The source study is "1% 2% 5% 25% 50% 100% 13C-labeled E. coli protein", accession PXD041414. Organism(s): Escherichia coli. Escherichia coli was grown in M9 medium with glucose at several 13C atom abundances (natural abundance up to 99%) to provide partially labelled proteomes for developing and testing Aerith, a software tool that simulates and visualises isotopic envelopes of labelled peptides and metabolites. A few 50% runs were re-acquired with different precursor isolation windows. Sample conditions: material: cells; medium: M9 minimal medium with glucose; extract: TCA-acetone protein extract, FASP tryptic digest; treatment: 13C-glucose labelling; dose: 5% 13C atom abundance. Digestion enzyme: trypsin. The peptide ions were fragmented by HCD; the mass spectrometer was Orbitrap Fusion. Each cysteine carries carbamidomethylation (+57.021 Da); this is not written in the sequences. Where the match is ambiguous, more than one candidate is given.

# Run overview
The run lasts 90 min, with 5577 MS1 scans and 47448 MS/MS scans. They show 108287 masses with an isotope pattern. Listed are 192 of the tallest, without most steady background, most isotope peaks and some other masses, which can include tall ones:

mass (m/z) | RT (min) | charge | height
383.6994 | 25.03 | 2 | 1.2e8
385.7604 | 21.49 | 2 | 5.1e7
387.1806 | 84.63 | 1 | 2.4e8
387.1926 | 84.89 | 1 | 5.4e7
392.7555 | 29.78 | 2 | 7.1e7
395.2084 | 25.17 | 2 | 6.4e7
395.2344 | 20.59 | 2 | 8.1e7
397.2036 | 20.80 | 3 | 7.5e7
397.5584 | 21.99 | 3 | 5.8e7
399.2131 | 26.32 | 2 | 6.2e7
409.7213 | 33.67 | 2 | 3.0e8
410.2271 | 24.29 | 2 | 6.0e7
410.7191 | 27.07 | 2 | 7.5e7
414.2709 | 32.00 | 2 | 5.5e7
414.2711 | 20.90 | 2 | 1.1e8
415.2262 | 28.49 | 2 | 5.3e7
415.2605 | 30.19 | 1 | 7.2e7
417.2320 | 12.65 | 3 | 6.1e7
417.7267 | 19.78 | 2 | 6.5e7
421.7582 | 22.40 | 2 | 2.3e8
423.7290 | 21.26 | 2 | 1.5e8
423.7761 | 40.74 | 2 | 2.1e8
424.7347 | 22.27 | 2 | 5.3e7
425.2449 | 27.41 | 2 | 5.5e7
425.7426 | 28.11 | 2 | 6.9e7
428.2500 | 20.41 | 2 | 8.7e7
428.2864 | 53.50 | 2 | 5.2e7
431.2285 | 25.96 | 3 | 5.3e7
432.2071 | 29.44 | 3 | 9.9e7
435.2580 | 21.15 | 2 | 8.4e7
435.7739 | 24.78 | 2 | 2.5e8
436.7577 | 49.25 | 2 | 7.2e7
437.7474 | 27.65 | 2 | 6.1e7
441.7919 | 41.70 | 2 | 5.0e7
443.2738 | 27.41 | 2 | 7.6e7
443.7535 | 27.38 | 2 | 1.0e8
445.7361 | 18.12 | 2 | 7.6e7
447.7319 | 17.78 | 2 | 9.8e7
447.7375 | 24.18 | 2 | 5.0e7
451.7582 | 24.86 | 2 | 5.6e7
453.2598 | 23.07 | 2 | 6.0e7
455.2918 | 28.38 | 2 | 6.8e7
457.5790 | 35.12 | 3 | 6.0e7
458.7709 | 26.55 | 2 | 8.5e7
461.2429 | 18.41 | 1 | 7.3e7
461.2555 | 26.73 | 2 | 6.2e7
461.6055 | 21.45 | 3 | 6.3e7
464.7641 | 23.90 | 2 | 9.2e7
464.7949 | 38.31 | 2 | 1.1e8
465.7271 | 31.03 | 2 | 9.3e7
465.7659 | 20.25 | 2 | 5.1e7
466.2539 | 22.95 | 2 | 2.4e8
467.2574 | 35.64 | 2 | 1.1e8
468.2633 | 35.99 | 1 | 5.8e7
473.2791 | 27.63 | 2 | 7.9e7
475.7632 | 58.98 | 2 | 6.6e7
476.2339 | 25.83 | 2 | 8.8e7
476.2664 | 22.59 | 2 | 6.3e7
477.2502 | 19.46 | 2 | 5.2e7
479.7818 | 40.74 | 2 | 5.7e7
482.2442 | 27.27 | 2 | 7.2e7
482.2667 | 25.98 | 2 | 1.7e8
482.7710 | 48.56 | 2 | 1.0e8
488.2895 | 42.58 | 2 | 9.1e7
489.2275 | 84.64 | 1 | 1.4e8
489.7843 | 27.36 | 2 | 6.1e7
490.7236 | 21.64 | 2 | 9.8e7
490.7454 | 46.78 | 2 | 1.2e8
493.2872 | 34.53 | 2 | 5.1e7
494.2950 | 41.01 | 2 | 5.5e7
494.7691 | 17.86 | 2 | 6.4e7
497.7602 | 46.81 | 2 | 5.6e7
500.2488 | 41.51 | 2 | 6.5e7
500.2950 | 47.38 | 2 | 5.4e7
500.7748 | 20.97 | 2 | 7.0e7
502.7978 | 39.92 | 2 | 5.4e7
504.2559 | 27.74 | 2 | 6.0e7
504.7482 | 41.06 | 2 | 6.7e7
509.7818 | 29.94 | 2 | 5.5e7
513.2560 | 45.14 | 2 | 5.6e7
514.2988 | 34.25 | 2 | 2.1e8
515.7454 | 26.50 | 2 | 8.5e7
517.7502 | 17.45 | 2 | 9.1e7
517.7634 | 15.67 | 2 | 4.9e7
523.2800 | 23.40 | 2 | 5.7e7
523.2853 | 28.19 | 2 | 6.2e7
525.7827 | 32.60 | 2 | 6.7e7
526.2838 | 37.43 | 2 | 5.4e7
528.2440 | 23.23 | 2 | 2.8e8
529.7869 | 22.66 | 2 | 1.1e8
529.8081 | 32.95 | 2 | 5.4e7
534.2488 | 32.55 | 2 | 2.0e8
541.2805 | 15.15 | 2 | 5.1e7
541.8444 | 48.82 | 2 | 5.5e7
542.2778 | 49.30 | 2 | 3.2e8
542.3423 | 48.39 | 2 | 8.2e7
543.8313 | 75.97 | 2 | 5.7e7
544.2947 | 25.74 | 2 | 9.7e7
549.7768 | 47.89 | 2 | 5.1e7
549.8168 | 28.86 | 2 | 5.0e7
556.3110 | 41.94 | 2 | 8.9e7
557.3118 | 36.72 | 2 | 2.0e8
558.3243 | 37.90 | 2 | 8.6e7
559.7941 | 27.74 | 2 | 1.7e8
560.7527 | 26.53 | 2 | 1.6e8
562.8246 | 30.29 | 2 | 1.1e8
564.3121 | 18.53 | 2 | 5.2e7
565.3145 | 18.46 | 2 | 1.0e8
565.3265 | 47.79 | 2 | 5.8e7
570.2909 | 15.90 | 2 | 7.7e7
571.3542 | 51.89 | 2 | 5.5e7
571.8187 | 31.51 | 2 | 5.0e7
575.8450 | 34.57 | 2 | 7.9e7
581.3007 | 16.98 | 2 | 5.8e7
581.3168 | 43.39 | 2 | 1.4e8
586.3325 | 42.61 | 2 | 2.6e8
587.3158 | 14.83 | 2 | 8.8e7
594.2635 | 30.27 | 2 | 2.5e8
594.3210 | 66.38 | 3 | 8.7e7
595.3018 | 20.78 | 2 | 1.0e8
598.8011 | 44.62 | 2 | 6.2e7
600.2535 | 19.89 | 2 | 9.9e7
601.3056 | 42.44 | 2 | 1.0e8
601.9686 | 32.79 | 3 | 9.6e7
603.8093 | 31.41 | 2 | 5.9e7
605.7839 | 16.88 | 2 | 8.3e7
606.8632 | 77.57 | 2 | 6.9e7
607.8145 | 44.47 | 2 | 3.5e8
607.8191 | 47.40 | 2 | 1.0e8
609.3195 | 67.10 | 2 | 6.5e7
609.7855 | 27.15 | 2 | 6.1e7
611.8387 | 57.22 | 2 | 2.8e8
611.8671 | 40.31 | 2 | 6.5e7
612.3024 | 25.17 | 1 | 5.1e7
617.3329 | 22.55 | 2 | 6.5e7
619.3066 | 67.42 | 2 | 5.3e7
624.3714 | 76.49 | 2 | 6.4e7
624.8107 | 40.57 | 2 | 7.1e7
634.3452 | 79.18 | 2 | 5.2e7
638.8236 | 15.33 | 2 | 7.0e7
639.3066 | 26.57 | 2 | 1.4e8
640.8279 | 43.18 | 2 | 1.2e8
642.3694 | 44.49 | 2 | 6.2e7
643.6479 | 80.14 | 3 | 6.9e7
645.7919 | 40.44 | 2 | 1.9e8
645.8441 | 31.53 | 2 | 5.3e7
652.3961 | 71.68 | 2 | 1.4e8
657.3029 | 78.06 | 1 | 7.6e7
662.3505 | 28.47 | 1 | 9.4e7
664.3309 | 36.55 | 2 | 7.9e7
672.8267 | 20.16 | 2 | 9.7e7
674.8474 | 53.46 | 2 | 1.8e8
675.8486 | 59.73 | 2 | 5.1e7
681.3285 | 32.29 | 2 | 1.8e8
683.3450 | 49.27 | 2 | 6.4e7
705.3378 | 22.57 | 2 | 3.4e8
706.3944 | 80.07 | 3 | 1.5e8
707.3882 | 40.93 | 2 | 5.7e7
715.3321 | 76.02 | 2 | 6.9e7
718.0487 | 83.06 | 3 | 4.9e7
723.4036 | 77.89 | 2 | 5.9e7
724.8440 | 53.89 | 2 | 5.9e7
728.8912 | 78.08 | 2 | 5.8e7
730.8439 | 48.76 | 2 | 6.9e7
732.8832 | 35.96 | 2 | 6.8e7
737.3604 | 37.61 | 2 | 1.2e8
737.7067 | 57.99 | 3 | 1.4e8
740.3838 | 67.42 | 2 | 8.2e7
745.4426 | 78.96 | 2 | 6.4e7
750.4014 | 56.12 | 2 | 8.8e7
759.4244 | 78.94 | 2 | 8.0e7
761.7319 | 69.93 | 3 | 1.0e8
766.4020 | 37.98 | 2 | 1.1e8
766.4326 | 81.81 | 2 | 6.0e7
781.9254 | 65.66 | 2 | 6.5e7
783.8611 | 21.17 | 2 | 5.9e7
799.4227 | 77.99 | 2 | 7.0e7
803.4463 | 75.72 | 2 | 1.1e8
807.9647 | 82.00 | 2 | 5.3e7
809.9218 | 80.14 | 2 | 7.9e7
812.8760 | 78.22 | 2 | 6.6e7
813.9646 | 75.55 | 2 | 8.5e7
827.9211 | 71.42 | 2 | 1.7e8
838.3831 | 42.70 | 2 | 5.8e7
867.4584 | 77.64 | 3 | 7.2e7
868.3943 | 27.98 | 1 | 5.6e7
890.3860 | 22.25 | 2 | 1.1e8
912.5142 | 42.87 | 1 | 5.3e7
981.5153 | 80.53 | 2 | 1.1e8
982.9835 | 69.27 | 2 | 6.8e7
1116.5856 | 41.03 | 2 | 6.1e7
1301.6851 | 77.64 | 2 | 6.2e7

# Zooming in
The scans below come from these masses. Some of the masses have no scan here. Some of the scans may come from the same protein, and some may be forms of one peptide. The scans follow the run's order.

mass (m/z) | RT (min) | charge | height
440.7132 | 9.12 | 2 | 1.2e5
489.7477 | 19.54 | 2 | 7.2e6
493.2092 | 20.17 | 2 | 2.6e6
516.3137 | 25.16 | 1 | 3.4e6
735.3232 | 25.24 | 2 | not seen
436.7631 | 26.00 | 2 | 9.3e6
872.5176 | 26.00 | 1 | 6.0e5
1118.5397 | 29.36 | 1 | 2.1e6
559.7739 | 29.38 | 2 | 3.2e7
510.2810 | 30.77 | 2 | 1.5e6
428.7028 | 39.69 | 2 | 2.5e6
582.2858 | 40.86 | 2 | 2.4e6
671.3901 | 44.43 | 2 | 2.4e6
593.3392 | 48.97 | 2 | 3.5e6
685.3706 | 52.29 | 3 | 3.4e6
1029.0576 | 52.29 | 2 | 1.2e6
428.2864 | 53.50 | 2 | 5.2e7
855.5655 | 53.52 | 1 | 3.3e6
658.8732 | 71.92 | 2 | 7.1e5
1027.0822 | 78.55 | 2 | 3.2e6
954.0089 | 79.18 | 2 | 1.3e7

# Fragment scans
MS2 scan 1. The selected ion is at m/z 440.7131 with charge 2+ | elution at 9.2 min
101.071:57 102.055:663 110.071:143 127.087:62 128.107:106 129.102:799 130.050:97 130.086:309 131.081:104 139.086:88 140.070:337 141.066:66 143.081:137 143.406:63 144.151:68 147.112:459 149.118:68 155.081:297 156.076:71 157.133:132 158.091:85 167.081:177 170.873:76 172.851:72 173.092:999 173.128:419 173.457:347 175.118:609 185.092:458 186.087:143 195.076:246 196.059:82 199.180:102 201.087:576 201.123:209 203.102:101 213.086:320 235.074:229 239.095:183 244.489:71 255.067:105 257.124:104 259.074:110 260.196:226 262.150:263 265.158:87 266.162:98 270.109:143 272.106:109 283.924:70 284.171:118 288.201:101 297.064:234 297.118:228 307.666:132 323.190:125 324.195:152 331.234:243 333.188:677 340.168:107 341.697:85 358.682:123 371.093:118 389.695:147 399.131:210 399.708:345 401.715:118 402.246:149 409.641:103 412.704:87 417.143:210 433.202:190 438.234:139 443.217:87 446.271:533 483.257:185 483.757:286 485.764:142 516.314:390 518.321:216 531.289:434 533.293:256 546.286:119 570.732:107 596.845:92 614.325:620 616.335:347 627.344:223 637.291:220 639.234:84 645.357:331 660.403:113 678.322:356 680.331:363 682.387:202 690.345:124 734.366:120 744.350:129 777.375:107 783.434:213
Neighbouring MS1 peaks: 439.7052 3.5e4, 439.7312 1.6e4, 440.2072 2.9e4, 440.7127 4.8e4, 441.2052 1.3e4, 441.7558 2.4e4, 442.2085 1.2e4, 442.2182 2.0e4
Ion assignments: a(2) = 173.092; y(3) = 333.188; a(1) = 102.055; y(1) = 175.118; b(2) = 201.087; y(4) = 446.271; y(6) = 680.331; y(2) = 262.150; b(4)-H2O = 417.143; b(3)-H2O = 270.109; y(1)-NH3 = 158.091
First choice: EASM(ox)LASR
Assignment confidence: confident
Source protein: T-protein (tyrA, P07023)

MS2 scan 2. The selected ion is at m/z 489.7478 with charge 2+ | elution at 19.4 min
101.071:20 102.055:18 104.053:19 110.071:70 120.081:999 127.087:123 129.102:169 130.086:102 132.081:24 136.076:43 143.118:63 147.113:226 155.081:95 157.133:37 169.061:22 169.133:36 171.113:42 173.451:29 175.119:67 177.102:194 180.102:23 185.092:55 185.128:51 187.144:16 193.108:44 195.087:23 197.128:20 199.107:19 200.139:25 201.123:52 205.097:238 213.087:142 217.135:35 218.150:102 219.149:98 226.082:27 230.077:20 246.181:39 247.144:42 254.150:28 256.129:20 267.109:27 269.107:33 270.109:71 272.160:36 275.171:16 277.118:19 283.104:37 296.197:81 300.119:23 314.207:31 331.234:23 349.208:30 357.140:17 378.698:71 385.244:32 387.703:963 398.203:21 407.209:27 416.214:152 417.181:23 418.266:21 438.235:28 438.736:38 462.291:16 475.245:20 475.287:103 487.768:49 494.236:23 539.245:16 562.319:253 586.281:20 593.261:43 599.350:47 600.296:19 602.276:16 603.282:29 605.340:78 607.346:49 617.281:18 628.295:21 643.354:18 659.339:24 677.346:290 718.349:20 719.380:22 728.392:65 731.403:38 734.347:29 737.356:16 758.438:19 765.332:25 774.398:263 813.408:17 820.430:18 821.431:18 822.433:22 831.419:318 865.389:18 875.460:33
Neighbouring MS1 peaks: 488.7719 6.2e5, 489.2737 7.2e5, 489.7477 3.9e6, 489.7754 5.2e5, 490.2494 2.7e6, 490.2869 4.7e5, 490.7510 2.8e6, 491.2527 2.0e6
Ion assignments: Imm-F = 120.081; y(8)(2+) = 387.703; y(9) = 831.419; y(7) = 677.346; y(8) = 774.398; y(6) = 562.319; b(2) = 205.097; y(1) = 147.113; a(2) = 177.102; y(1)-H2O = 129.102; y(9)(2+) = 416.214; PD internal = 213.087; GP-CO internal = 127.087; y(5) = 475.287; y(1)-NH3 = 130.086; y(2) = 218.150; GP internal = 155.081; GPD internal = 270.109; y(8)-H2O(2+) = 378.698; PD-CO internal = 185.092; y(2)-NH3 = 201.123; LA internal = 185.128; LA-CO internal = 157.133; SLA internal = 272.160; y(3)-NH3 = 314.207; SLA-H2O internal = 254.150; y(9)-H2O(2+) = 407.209; y(2)-H2O = 200.139; y(7)-H2O = 659.339; y(3) = 331.234; PDS internal = 300.119; y(4) = 418.266; y(9)-H2O = 813.408; GPDS internal = 357.140
First choice: FGPDSGSLAK
Assignment confidence: confident
Source protein: T-protein (tyrA, P07023)

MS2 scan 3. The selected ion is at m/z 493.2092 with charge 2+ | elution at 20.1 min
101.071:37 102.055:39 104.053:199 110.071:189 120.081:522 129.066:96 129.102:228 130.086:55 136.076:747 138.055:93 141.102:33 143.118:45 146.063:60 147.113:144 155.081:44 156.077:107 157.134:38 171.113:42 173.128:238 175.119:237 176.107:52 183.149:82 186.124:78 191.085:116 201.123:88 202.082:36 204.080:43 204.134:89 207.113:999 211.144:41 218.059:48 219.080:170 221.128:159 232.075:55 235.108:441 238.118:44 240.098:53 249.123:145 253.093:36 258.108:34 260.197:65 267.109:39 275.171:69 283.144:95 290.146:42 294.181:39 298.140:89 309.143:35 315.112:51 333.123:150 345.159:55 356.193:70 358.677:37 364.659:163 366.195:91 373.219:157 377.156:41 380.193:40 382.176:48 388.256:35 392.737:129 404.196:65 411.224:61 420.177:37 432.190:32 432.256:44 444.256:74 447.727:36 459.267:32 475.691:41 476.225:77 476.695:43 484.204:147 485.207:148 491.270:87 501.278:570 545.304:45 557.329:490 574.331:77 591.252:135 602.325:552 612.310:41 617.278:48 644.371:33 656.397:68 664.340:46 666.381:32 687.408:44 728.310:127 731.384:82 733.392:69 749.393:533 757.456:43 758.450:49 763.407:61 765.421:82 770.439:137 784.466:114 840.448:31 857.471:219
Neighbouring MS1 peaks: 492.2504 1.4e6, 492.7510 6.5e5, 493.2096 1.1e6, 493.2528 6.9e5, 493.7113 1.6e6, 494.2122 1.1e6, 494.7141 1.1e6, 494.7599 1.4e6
Ion assignments: y(1) = 175.119; Imm-H = 110.071; y(5)(2+) = 364.659; p-H2O(2+) = 484.204; y(4) = 591.252; y(5) = 728.310; y(3) = 476.225; b(2)-H2O = 240.098; y(2) = 290.146; b(3)-H2O = 377.156; a(1) = 102.055; Imm-Q = 101.071; y(6)-NH3(2+) = 420.177; b(2) = 258.108
First choice: EQHDWDR
Assignment confidence: likely
Source protein: T-protein (tyrA, P07023), if the peptide is right

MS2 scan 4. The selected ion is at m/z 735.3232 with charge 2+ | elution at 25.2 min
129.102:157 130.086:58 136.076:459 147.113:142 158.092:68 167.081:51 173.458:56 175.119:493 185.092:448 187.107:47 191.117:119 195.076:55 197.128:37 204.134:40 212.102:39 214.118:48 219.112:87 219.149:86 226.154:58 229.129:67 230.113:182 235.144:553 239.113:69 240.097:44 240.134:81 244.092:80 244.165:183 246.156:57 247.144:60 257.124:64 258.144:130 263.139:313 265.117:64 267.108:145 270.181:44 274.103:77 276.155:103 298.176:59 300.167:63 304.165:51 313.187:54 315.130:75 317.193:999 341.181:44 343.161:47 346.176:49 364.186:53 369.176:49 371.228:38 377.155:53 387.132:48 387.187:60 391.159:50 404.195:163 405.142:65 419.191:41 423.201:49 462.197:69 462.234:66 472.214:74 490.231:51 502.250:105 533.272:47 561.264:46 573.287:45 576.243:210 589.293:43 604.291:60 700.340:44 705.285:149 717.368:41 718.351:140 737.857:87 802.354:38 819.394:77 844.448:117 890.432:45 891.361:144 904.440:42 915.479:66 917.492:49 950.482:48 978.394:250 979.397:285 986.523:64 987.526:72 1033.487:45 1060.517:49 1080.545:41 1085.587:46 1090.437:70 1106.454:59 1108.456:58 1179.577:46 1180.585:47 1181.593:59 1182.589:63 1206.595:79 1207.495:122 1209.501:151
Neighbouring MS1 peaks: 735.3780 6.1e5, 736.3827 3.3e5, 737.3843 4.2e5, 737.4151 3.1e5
Ion assignments: a(2) = 235.144; Imm-Y = 136.076; b(2) = 263.139; y(8)+i = 979.397; y(8) = 978.394; y(5) = 576.243; y(2) = 244.165; y(3) = 404.195; y(1)-H2O = 129.102; y(6) = 705.285; y(7) = 891.361; y(1) = 147.113; y(10) = 1207.495; y(9) = 1106.454; y(1)-NH3 = 130.086; y(2)-H2O = 226.154; b(3) = 364.186; b(3)-H2O = 346.176; b(5)-H2O = 561.264
First choice: VYTQSWEGDCPK
Assignment confidence: confident
Source protein: Lipopolysaccharide glucosyltransferase WaaG (waaG, P25740)

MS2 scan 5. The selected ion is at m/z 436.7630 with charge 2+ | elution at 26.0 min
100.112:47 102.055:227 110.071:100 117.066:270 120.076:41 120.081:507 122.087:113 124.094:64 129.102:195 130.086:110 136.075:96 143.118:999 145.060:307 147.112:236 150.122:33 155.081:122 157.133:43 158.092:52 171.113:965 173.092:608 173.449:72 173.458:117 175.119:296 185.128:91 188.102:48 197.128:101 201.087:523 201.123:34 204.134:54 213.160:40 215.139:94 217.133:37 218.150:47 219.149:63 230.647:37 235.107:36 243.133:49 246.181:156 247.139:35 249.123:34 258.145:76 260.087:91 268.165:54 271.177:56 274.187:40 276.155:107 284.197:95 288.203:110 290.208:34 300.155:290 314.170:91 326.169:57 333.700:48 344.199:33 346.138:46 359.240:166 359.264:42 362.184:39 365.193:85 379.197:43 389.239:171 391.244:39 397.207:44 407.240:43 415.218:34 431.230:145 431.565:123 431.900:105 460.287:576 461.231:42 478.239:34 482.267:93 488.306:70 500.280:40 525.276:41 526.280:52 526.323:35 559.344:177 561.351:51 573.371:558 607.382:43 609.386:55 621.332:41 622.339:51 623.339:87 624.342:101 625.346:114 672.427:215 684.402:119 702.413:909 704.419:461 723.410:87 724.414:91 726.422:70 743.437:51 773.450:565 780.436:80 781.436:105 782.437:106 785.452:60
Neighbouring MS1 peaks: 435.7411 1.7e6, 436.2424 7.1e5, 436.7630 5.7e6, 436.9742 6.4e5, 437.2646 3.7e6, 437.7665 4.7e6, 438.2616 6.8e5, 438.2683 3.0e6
Ion assignments: a(2) = 143.118; b(2) = 171.113; y(6) = 702.413; y(4) = 460.287; y(7) = 773.450; y(5) = 573.371; y(1) = 175.119; b(3) = 300.155; Imm-E = 102.055; y(3) = 359.240; y(6)-H2O = 684.402; y(2) = 288.203; AEL internal = 314.170; y(2)-NH3 = 271.177; y(1)-NH3 = 158.092; y(4)(2+) = 230.647; AELT internal = 415.218
First choice: VAELTALR
Assignment confidence: confident
Source protein: T-protein (tyrA, P07023)

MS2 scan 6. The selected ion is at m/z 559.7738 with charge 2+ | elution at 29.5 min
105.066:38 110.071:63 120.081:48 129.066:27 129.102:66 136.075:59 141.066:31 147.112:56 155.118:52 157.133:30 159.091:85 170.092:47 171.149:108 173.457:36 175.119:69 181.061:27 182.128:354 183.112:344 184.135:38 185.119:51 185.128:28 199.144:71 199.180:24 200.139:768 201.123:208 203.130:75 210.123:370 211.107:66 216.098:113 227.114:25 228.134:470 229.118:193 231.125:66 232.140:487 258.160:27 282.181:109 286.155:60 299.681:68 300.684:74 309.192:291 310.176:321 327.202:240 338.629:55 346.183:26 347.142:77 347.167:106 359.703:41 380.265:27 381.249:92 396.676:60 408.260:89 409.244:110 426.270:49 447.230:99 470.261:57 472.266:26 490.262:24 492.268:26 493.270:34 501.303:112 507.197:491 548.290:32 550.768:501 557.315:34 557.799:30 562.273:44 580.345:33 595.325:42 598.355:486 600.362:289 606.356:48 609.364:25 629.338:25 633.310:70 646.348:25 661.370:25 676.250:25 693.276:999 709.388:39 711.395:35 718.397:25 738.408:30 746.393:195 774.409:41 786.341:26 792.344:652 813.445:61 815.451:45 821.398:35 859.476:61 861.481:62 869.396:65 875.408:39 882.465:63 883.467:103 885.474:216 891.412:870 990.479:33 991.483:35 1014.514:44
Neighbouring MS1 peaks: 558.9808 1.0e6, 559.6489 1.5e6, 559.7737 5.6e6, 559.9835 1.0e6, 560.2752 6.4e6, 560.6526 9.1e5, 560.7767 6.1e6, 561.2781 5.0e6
Ion assignments: y(5) = 693.276; y(7) = 891.412; a(2) = 200.139; y(6) = 792.344; p-H2O(2+) = 550.768; y(4) = 507.197; y(2) = 232.140; b(2) = 228.134; b(2)-H2O = 210.123; b(3)-NH3 = 310.176; b(3)-H2O = 309.192; b(3) = 327.202; b(4)-NH3 = 409.244; VV-CO internal = 171.149; y(3) = 347.167; b(4)-H2O = 408.260; Imm-W = 159.091; y(5)(2+) = 347.142; VV internal = 199.144; y(1) = 175.119; b(2)-NH3 = 211.107; b(7)-H2O = 869.396; VW internal = 286.155; y(6)(2+) = 396.676; y(5)-NH3(2+) = 338.629; b(4) = 426.270; b(5)-NH3 = 595.325; y(8)+i = 991.483; y(8) = 990.479; VW-CO internal = 258.160; y(5)-NH3 = 676.250
First choice: QVVVWCDGR
Assignment confidence: confident
Source protein: T-protein (tyrA, P07023)

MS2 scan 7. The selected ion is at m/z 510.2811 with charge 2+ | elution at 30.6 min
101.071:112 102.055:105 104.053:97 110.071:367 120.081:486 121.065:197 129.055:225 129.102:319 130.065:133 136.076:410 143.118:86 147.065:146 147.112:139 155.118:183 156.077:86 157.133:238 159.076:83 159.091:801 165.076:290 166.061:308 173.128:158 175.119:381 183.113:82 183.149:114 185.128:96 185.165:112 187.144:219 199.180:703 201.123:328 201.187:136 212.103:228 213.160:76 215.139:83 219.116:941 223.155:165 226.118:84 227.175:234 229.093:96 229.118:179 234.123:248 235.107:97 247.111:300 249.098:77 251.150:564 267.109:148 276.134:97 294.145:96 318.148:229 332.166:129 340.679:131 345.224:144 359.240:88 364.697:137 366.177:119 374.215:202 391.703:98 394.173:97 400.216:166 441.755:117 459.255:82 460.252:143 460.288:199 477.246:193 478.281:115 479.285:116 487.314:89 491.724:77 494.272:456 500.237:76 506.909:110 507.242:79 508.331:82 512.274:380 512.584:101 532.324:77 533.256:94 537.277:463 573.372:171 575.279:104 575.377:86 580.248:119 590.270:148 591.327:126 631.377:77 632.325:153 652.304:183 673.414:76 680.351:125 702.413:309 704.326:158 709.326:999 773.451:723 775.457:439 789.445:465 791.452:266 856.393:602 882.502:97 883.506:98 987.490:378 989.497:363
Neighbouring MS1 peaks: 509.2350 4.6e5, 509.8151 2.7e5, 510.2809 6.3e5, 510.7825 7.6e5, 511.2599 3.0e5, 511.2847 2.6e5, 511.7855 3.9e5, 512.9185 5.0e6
Against scan 5, the neutral mass is about 147.04 Da heavier. Recurring here: scan 5's y(1), y(3), y(4), y(5), y(6) and y(7). Moved by the same mass: that scan's b(2) to 318.148 (b(3) here).
Ion assignments: a(2) = 219.116; y(7) = 773.451; y(1) = 175.119; y(6) = 702.413; b(2) = 247.111; b(3) = 318.148; y(4) = 460.288; y(5) = 573.372; p-CH4SO(2+) = 478.281; Imm-E = 102.055; Imm-M = 104.053; y(3) = 359.240; b(2)-CH4SO = 183.113
First choice: M(ox)VAELTALR
Assignment confidence: confident
Source protein: T-protein (tyrA, P07023)

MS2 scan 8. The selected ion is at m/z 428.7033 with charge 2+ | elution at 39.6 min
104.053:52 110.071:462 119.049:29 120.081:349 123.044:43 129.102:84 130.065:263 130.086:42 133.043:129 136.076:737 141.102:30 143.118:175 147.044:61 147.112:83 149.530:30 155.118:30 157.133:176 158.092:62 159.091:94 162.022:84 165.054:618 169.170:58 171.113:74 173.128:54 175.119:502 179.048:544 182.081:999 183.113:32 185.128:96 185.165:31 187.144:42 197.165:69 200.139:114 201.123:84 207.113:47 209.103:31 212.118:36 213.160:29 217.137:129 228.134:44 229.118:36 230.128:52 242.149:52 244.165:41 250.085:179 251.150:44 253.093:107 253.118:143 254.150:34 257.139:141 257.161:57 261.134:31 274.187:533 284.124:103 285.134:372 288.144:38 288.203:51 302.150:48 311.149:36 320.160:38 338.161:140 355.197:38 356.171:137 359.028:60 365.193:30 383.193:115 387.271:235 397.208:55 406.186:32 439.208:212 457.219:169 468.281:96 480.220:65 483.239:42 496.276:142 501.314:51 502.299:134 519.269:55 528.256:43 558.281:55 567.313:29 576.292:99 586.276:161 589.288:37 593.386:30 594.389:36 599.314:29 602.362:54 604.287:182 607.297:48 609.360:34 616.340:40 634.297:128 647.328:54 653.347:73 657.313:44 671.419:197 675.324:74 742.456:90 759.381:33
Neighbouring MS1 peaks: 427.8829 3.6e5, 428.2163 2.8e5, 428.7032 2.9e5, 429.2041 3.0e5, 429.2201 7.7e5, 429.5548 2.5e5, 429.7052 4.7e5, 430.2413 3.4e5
Ion assignments: y(1) = 182.081; Imm-Y = 136.076; Imm-H = 110.071; b(2) = 285.134; Imm-F = 120.081; b(4)-H2O = 439.208; b(5) = 604.287; b(4) = 457.219; b(5)-H2O = 586.276; y(2) = 253.118; a(2) = 257.139; b(3) = 356.171; a(5) = 576.292; b(6) = 675.324; a(6) = 647.328; FAT-H2O internal = 302.150; b(6)-H2O = 657.313; FAT internal = 320.160
First choice: HFATFAY
Assignment confidence: probable
Source protein: T-protein (tyrA, P07023)

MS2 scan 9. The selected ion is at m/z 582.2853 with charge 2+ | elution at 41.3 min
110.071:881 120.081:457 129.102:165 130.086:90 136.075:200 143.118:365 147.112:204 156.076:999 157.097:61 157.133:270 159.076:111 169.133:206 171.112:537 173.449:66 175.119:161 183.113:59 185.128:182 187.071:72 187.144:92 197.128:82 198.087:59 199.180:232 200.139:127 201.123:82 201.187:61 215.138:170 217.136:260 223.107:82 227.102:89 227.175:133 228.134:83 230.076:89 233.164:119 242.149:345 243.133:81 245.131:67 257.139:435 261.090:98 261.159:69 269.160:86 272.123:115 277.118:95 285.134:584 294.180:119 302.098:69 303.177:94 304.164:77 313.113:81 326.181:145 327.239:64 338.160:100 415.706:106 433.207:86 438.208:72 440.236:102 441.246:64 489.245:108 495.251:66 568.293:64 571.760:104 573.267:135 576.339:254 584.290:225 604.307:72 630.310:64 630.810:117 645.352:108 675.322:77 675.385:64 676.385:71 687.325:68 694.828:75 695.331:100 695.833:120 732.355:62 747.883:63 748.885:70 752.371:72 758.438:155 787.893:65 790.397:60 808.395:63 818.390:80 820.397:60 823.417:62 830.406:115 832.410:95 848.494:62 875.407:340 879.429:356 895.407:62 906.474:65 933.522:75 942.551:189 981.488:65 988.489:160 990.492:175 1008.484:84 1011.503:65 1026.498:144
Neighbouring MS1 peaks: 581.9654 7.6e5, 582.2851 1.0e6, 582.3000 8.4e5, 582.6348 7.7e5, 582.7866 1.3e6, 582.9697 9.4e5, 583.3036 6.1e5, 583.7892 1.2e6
Against scan 8, this peptide measures about 307.16 Da heavier. The peaks in common include scan 8's b(2) and b(6). Shifted by that mass: that scan's y(1) to 489.245 (y(4) here).
Ion assignments: y(1) = 156.076; Imm-H = 110.071; b(2) = 285.134; Imm-F = 120.081; a(2) = 257.139; y(8) = 879.429; Imm-Y = 136.075; y(3) = 326.181; y(9) = 1026.498; y(4) = 489.245; b(6)(2+) = 338.160; y(2) = 269.160; b(9) = 1008.484; b(6) = 675.322; y(7) = 808.395; b(8) = 895.407
First choice: HFATFAYGLH
Assignment confidence: confident
Source protein: T-protein (tyrA, P07023)

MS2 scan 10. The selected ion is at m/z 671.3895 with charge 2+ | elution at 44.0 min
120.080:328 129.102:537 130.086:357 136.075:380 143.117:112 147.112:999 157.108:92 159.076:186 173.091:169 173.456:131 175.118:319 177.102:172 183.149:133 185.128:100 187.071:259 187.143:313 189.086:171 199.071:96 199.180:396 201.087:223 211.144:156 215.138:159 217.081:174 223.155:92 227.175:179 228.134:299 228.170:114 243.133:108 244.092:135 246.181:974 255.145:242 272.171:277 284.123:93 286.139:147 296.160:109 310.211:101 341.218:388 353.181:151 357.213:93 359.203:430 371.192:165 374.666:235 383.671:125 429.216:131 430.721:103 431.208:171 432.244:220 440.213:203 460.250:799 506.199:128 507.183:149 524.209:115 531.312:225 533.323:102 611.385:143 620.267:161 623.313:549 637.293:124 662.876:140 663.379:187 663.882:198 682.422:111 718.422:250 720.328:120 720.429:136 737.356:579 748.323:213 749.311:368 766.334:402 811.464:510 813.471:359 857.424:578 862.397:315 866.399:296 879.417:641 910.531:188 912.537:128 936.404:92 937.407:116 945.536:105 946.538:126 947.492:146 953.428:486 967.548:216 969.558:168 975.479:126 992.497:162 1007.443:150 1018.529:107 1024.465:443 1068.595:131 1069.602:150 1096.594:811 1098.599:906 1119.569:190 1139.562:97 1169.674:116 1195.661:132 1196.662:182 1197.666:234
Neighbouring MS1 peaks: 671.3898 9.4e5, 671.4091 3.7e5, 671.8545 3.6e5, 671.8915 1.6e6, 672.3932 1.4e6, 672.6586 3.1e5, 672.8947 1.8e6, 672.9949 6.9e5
Ion assignments: y(1) = 147.112; y(2) = 246.181; b(10) = 1096.594; y(1)-H2O = 129.102; b(7) = 811.464; y(1)-NH3 = 130.086; b(11)+2i = 1197.666; y(5) = 531.312; y(4) = 432.244; b(9) = 967.548; p-NH3(2+)+2i = 663.882; b(8) = 910.531; p-NH3(2+)+i = 663.379; b(11)+i = 1196.662; a(10)+i = 1069.602; EVG internal = 286.139; b(5) = 611.385; p-NH3(2+) = 662.876; b(11) = 1195.661; a(10) = 1068.595; y(2)-H2O = 228.170; b(6) = 682.422; y(3)-H2O = 357.213
First choice: RLELVAEVGEVK
Assignment confidence: confident
Source protein: T-protein (tyrA, P07023)

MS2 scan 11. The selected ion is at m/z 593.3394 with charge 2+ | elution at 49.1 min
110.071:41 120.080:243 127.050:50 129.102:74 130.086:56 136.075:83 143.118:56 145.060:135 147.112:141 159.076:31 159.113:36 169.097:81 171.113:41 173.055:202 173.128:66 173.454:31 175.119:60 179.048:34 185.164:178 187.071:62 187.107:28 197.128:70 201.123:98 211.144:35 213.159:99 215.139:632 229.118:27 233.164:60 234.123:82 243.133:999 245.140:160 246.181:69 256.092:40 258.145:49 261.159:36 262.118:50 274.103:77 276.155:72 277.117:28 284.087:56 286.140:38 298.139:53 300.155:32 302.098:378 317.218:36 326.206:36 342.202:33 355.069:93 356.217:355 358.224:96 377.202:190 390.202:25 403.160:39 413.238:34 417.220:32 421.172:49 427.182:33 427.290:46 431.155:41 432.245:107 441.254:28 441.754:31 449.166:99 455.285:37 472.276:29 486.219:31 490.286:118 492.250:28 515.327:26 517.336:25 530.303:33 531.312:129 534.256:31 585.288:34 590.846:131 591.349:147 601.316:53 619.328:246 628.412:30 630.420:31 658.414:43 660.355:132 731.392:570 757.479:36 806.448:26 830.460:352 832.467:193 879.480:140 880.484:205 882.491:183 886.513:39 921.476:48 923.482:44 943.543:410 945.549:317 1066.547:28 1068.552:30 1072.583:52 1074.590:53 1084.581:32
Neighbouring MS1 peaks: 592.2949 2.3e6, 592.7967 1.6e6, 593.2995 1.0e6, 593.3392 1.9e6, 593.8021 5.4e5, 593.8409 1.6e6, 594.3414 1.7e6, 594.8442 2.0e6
Against scan 10, this peptide measures about 156.10 Da lighter. Shared peaks include that scan's y(1), y(2), y(4) and y(5). Moved by the same mass: that scan's b(5) to 455.285 (b(4) here).
Ion assignments: b(2) = 243.133; a(2) = 215.139; y(7) = 731.392; y(9) = 943.543; b(3) = 356.217; y(8) = 830.460; y(1) = 147.112; y(6) = 660.355; y(5) = 531.312; y(4) = 432.245; y(1)-H2O = 129.102; y(2) = 246.181; y(1)-NH3 = 130.086; y(10) = 1072.583; a(4) = 427.290; EVG internal = 286.140; b(4) = 455.285; ELVA internal = 413.238; ELV internal = 342.202; VAE internal = 300.155; y(9)(2+) = 472.276
First choice: LELVAEVGEVK
Assignment confidence: confident
Source protein: T-protein (tyrA, P07023)

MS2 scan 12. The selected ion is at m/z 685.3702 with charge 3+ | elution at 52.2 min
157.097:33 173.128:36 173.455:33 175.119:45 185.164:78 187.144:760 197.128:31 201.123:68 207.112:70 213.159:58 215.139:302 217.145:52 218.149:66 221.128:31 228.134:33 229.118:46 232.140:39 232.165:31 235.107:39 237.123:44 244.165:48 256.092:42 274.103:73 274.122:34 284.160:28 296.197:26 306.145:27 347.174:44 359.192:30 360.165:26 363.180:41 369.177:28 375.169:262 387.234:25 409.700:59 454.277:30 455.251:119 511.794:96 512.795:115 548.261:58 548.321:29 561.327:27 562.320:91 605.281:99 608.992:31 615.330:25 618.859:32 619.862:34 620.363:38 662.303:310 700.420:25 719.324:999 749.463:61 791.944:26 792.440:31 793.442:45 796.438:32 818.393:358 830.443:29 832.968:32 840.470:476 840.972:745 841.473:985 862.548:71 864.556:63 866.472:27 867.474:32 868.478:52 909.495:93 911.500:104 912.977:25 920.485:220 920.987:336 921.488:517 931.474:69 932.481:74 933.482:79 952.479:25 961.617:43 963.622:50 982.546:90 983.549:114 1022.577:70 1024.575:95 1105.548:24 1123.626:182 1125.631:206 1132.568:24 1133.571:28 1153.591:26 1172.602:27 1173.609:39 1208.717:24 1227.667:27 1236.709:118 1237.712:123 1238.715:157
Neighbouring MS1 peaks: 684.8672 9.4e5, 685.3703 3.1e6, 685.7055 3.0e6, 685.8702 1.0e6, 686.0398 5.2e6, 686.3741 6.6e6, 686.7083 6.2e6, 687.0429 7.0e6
Ion assignments: y(8) = 719.324; y(17)(2+)+2i = 841.473; a(2) = 187.144; y(17)(2+)+i = 840.972; y(18)(2+)+2i = 921.488; y(17)(2+) = 840.470; y(9) = 818.393; y(18)(2+)+i = 920.987; y(7) = 662.303; b(2) = 215.139; b(3) = 375.169; y(18)(2+) = 920.485; b(10) = 1123.626; b(11)+2i = 1238.715; b(11)+i = 1237.712; b(11) = 1236.709; y(6) = 605.281; b(10)(2+) = 562.320; y(10)+2i = 933.482; VI-CO internal = 185.164; y(10)+i = 932.481; y(10) = 931.474; SL internal = 201.123; y(9)(2+) = 409.700; VI internal = 213.159; y(5) = 548.261; y(1) = 175.119; a(3) = 347.174; y(3) = 363.180; y(2) = 232.140; SL-CO internal = 173.128; LC internal = 274.122; VG internal = 157.097; b(11)(2+) = 618.859; b(2)-H2O = 197.128; y(16)(2+)+i = 792.440; PSLR internal = 454.277; y(16)(2+) = 791.944; PVV internal = 296.197; y(8)(2+) = 360.165; a(11) = 1208.717
First choice: TLCPSLRPVVIVGGGGQMGR
Assignment confidence: confident
Source protein: T-protein (tyrA, P07023)

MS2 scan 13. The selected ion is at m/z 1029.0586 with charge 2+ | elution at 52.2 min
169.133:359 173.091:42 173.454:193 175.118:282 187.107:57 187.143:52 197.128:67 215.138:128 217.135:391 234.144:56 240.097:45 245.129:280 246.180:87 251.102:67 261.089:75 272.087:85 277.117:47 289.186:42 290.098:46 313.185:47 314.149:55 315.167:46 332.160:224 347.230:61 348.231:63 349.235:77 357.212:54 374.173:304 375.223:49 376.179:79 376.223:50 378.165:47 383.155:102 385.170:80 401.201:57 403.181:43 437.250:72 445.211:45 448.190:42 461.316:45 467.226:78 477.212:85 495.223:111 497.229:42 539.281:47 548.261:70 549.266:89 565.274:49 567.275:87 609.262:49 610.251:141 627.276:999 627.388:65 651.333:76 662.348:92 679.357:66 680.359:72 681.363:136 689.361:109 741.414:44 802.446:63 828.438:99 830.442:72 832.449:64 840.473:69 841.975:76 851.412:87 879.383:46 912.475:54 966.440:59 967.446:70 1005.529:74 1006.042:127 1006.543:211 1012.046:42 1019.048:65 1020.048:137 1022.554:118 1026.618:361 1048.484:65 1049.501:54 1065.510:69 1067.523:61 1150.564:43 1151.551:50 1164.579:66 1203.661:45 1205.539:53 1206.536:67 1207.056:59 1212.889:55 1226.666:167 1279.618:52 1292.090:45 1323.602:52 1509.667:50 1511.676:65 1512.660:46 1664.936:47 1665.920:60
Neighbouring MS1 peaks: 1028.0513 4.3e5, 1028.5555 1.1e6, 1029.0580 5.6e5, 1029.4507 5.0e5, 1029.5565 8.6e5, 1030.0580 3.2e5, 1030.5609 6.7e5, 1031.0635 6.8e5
Ion assignments: y(1) = 175.118; b(9)-H2O = 1006.543; y(13) = 1226.666; b(2) = 215.138; b(7) = 828.438; y(5)+i = 549.266; y(5) = 548.261; y(17)(2+) = 840.473; b(2)-H2O = 197.128; p-NH3(2+) = 1019.048; a(2) = 187.143
First choice: TLCPSLRPVVIVGGGGQMGR via the M+3 peak
Assignment confidence: likely
Source protein: T-protein (tyrA, P07023), if the peptide is right

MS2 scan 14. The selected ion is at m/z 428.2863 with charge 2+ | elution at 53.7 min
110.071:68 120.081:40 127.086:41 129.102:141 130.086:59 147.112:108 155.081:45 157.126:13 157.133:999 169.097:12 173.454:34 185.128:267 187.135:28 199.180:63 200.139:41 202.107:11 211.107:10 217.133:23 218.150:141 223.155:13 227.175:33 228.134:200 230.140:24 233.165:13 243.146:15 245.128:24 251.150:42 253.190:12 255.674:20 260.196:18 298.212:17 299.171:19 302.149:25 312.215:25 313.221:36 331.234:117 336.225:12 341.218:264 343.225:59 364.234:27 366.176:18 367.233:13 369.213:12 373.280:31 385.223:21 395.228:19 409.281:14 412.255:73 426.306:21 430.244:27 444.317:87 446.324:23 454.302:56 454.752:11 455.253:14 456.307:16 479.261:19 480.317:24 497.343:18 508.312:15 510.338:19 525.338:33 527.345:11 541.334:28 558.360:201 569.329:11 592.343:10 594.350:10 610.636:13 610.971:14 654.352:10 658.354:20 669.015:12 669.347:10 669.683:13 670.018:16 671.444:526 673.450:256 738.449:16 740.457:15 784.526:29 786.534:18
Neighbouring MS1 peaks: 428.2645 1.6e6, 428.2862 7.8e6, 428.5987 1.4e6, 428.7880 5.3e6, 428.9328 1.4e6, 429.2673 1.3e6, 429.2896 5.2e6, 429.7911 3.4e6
Ion assignments: a(2) = 157.133; y(6) = 671.444; b(2) = 185.128; LLN internal = 341.218; y(5) = 558.360; LN internal = 228.134; y(1)-H2O = 129.102; y(2) = 218.150; y(3) = 331.234; y(1) = 147.112; y(4) = 444.317; b(4) = 412.255; LL-CO internal = 199.180; y(1)-NH3 = 130.086; LLNL internal = 454.302; y(2)-H2O = 200.139; y(3)-H2O = 313.221; LL internal = 227.175; b(5) = 525.338; y(7) = 784.526; y(5)-NH3 = 541.334; y(4)-H2O = 426.306; b(4)-NH3 = 395.228; a(5) = 497.343; b(3) = 298.212; b(5)-NH3 = 508.312; y(6)(2+) = 336.225
First choice: ALLNLLAK
Assignment confidence: confident
Source protein: T-protein (tyrA, P07023)
Likely co-fragmented peptide: KGPFIDLHLLK/3 at m/z 427.60, with y(2) = 260.196; y(3) = 373.280; b(4) = 430.244; y(4) = 510.338; b(6) = 658.354; y(6) = 738.449

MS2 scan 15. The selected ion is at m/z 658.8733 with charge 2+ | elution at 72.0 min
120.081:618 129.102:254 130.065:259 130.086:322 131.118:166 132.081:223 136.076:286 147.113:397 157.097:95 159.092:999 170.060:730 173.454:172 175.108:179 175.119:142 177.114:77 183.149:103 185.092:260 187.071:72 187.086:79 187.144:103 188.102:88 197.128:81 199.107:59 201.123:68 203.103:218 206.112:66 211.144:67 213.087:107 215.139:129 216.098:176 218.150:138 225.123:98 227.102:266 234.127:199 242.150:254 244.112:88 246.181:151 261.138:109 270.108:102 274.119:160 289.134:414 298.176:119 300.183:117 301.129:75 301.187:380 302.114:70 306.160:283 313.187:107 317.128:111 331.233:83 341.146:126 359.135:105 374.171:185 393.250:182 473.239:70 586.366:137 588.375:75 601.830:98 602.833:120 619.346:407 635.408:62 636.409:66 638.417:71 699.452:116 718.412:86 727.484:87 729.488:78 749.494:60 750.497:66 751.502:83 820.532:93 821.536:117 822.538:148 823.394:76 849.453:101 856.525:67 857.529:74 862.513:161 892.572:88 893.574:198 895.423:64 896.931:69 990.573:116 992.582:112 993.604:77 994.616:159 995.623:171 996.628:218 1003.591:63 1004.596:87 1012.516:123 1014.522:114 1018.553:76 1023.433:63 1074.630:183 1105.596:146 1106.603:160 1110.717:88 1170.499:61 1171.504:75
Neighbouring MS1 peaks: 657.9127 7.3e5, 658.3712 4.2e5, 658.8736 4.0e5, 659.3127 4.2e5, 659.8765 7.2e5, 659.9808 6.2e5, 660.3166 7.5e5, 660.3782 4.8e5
Ion assignments: none made
First choice: no peptide assigned

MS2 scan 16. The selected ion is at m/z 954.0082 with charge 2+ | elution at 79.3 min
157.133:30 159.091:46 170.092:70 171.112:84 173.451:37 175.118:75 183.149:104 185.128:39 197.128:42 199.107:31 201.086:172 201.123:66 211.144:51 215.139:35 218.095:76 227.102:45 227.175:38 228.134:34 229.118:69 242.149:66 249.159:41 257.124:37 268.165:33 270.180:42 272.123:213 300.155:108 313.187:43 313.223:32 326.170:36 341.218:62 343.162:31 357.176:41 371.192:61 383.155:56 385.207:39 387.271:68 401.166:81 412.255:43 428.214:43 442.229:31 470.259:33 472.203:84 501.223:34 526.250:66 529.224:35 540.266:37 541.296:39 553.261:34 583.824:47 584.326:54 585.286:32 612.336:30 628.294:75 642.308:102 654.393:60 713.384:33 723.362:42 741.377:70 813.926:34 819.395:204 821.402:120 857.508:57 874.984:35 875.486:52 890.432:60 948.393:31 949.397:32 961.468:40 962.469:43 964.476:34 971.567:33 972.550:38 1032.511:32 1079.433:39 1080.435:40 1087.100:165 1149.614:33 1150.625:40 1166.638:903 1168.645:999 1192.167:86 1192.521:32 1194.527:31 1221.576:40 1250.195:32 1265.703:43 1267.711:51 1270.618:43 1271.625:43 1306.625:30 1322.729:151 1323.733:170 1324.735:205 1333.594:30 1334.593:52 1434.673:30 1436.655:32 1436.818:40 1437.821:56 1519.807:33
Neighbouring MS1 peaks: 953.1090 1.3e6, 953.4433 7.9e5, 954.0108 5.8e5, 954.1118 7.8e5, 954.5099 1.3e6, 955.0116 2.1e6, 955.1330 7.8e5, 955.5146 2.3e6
Ion assignments: y(10) = 1166.638; b(3) = 272.123; y(12)+2i = 1324.735; b(2) = 201.086; y(12)+i = 1323.733; y(12) = 1322.729; b(7) = 642.308; b(5) = 472.203; b(4) = 401.166; y(1) = 175.118; b(8) = 741.377; y(3) = 387.271; ALG internal = 242.149; ALGV internal = 341.218; EALG internal = 371.192; y(7) = 857.508; b(4)-H2O = 383.155; y(10)(2+)+i = 584.326; y(10)(2+) = 583.824; y(11) = 1265.703; LGV internal = 270.180; b(8)-H2O = 723.362; y(10)-NH3+i = 1150.625; AEAL internal = 385.207; PDL internal = 326.170; a(8) = 713.384; y(10)-NH3 = 1149.614; b(6) = 585.286
First choice: AEAEALGVPPDLIEDVLR
Assignment confidence: confident
Source protein: T-protein (tyrA, P07023)

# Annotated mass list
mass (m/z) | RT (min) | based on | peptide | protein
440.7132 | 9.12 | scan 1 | EASM(ox)LASR | tyrA
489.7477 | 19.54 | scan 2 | FGPDSGSLAK | tyrA
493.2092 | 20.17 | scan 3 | EQHDWDR (uncertain) | tyrA, if the peptide is right
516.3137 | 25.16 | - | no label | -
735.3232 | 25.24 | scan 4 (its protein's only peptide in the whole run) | VYTQSWEGDCPK | waaG (rests on one peptide)
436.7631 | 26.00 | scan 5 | VAELTALR | tyrA
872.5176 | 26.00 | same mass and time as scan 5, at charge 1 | VAELTALR | tyrA
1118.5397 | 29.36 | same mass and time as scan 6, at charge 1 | QVVVWCDGR | tyrA
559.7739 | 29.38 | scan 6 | QVVVWCDGR | tyrA
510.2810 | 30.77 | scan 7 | M(ox)VAELTALR | tyrA
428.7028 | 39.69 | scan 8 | HFATFAY | tyrA
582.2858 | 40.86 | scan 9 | HFATFAYGLH | tyrA
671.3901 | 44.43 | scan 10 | RLELVAEVGEVK | tyrA
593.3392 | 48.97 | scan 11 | LELVAEVGEVK | tyrA
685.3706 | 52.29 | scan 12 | TLCPSLRPVVIVGGGGQMGR | tyrA
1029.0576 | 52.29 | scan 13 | TLCPSLRPVVIVGGGGQMGR via the M+3 peak (uncertain) | tyrA, if the peptide is right
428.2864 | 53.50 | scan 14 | ALLNLLAK | tyrA
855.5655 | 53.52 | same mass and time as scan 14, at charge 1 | ALLNLLAK | tyrA
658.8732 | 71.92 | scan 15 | no label | -
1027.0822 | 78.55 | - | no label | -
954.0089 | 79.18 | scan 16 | AEAEALGVPPDLIEDVLR | tyrA

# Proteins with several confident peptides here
- Scans 1, 2, 5, 6, 7, 8, 9, 10, 11, 12, 14 and 16: 12 peptides of T-protein (tyrA, P07023). These scans cover residues 1-9, 18-37, 50-57, 59-76, 93-112, 200-218 and 257-266 of its 373 residues. Scans 3 and 13 may belong here too.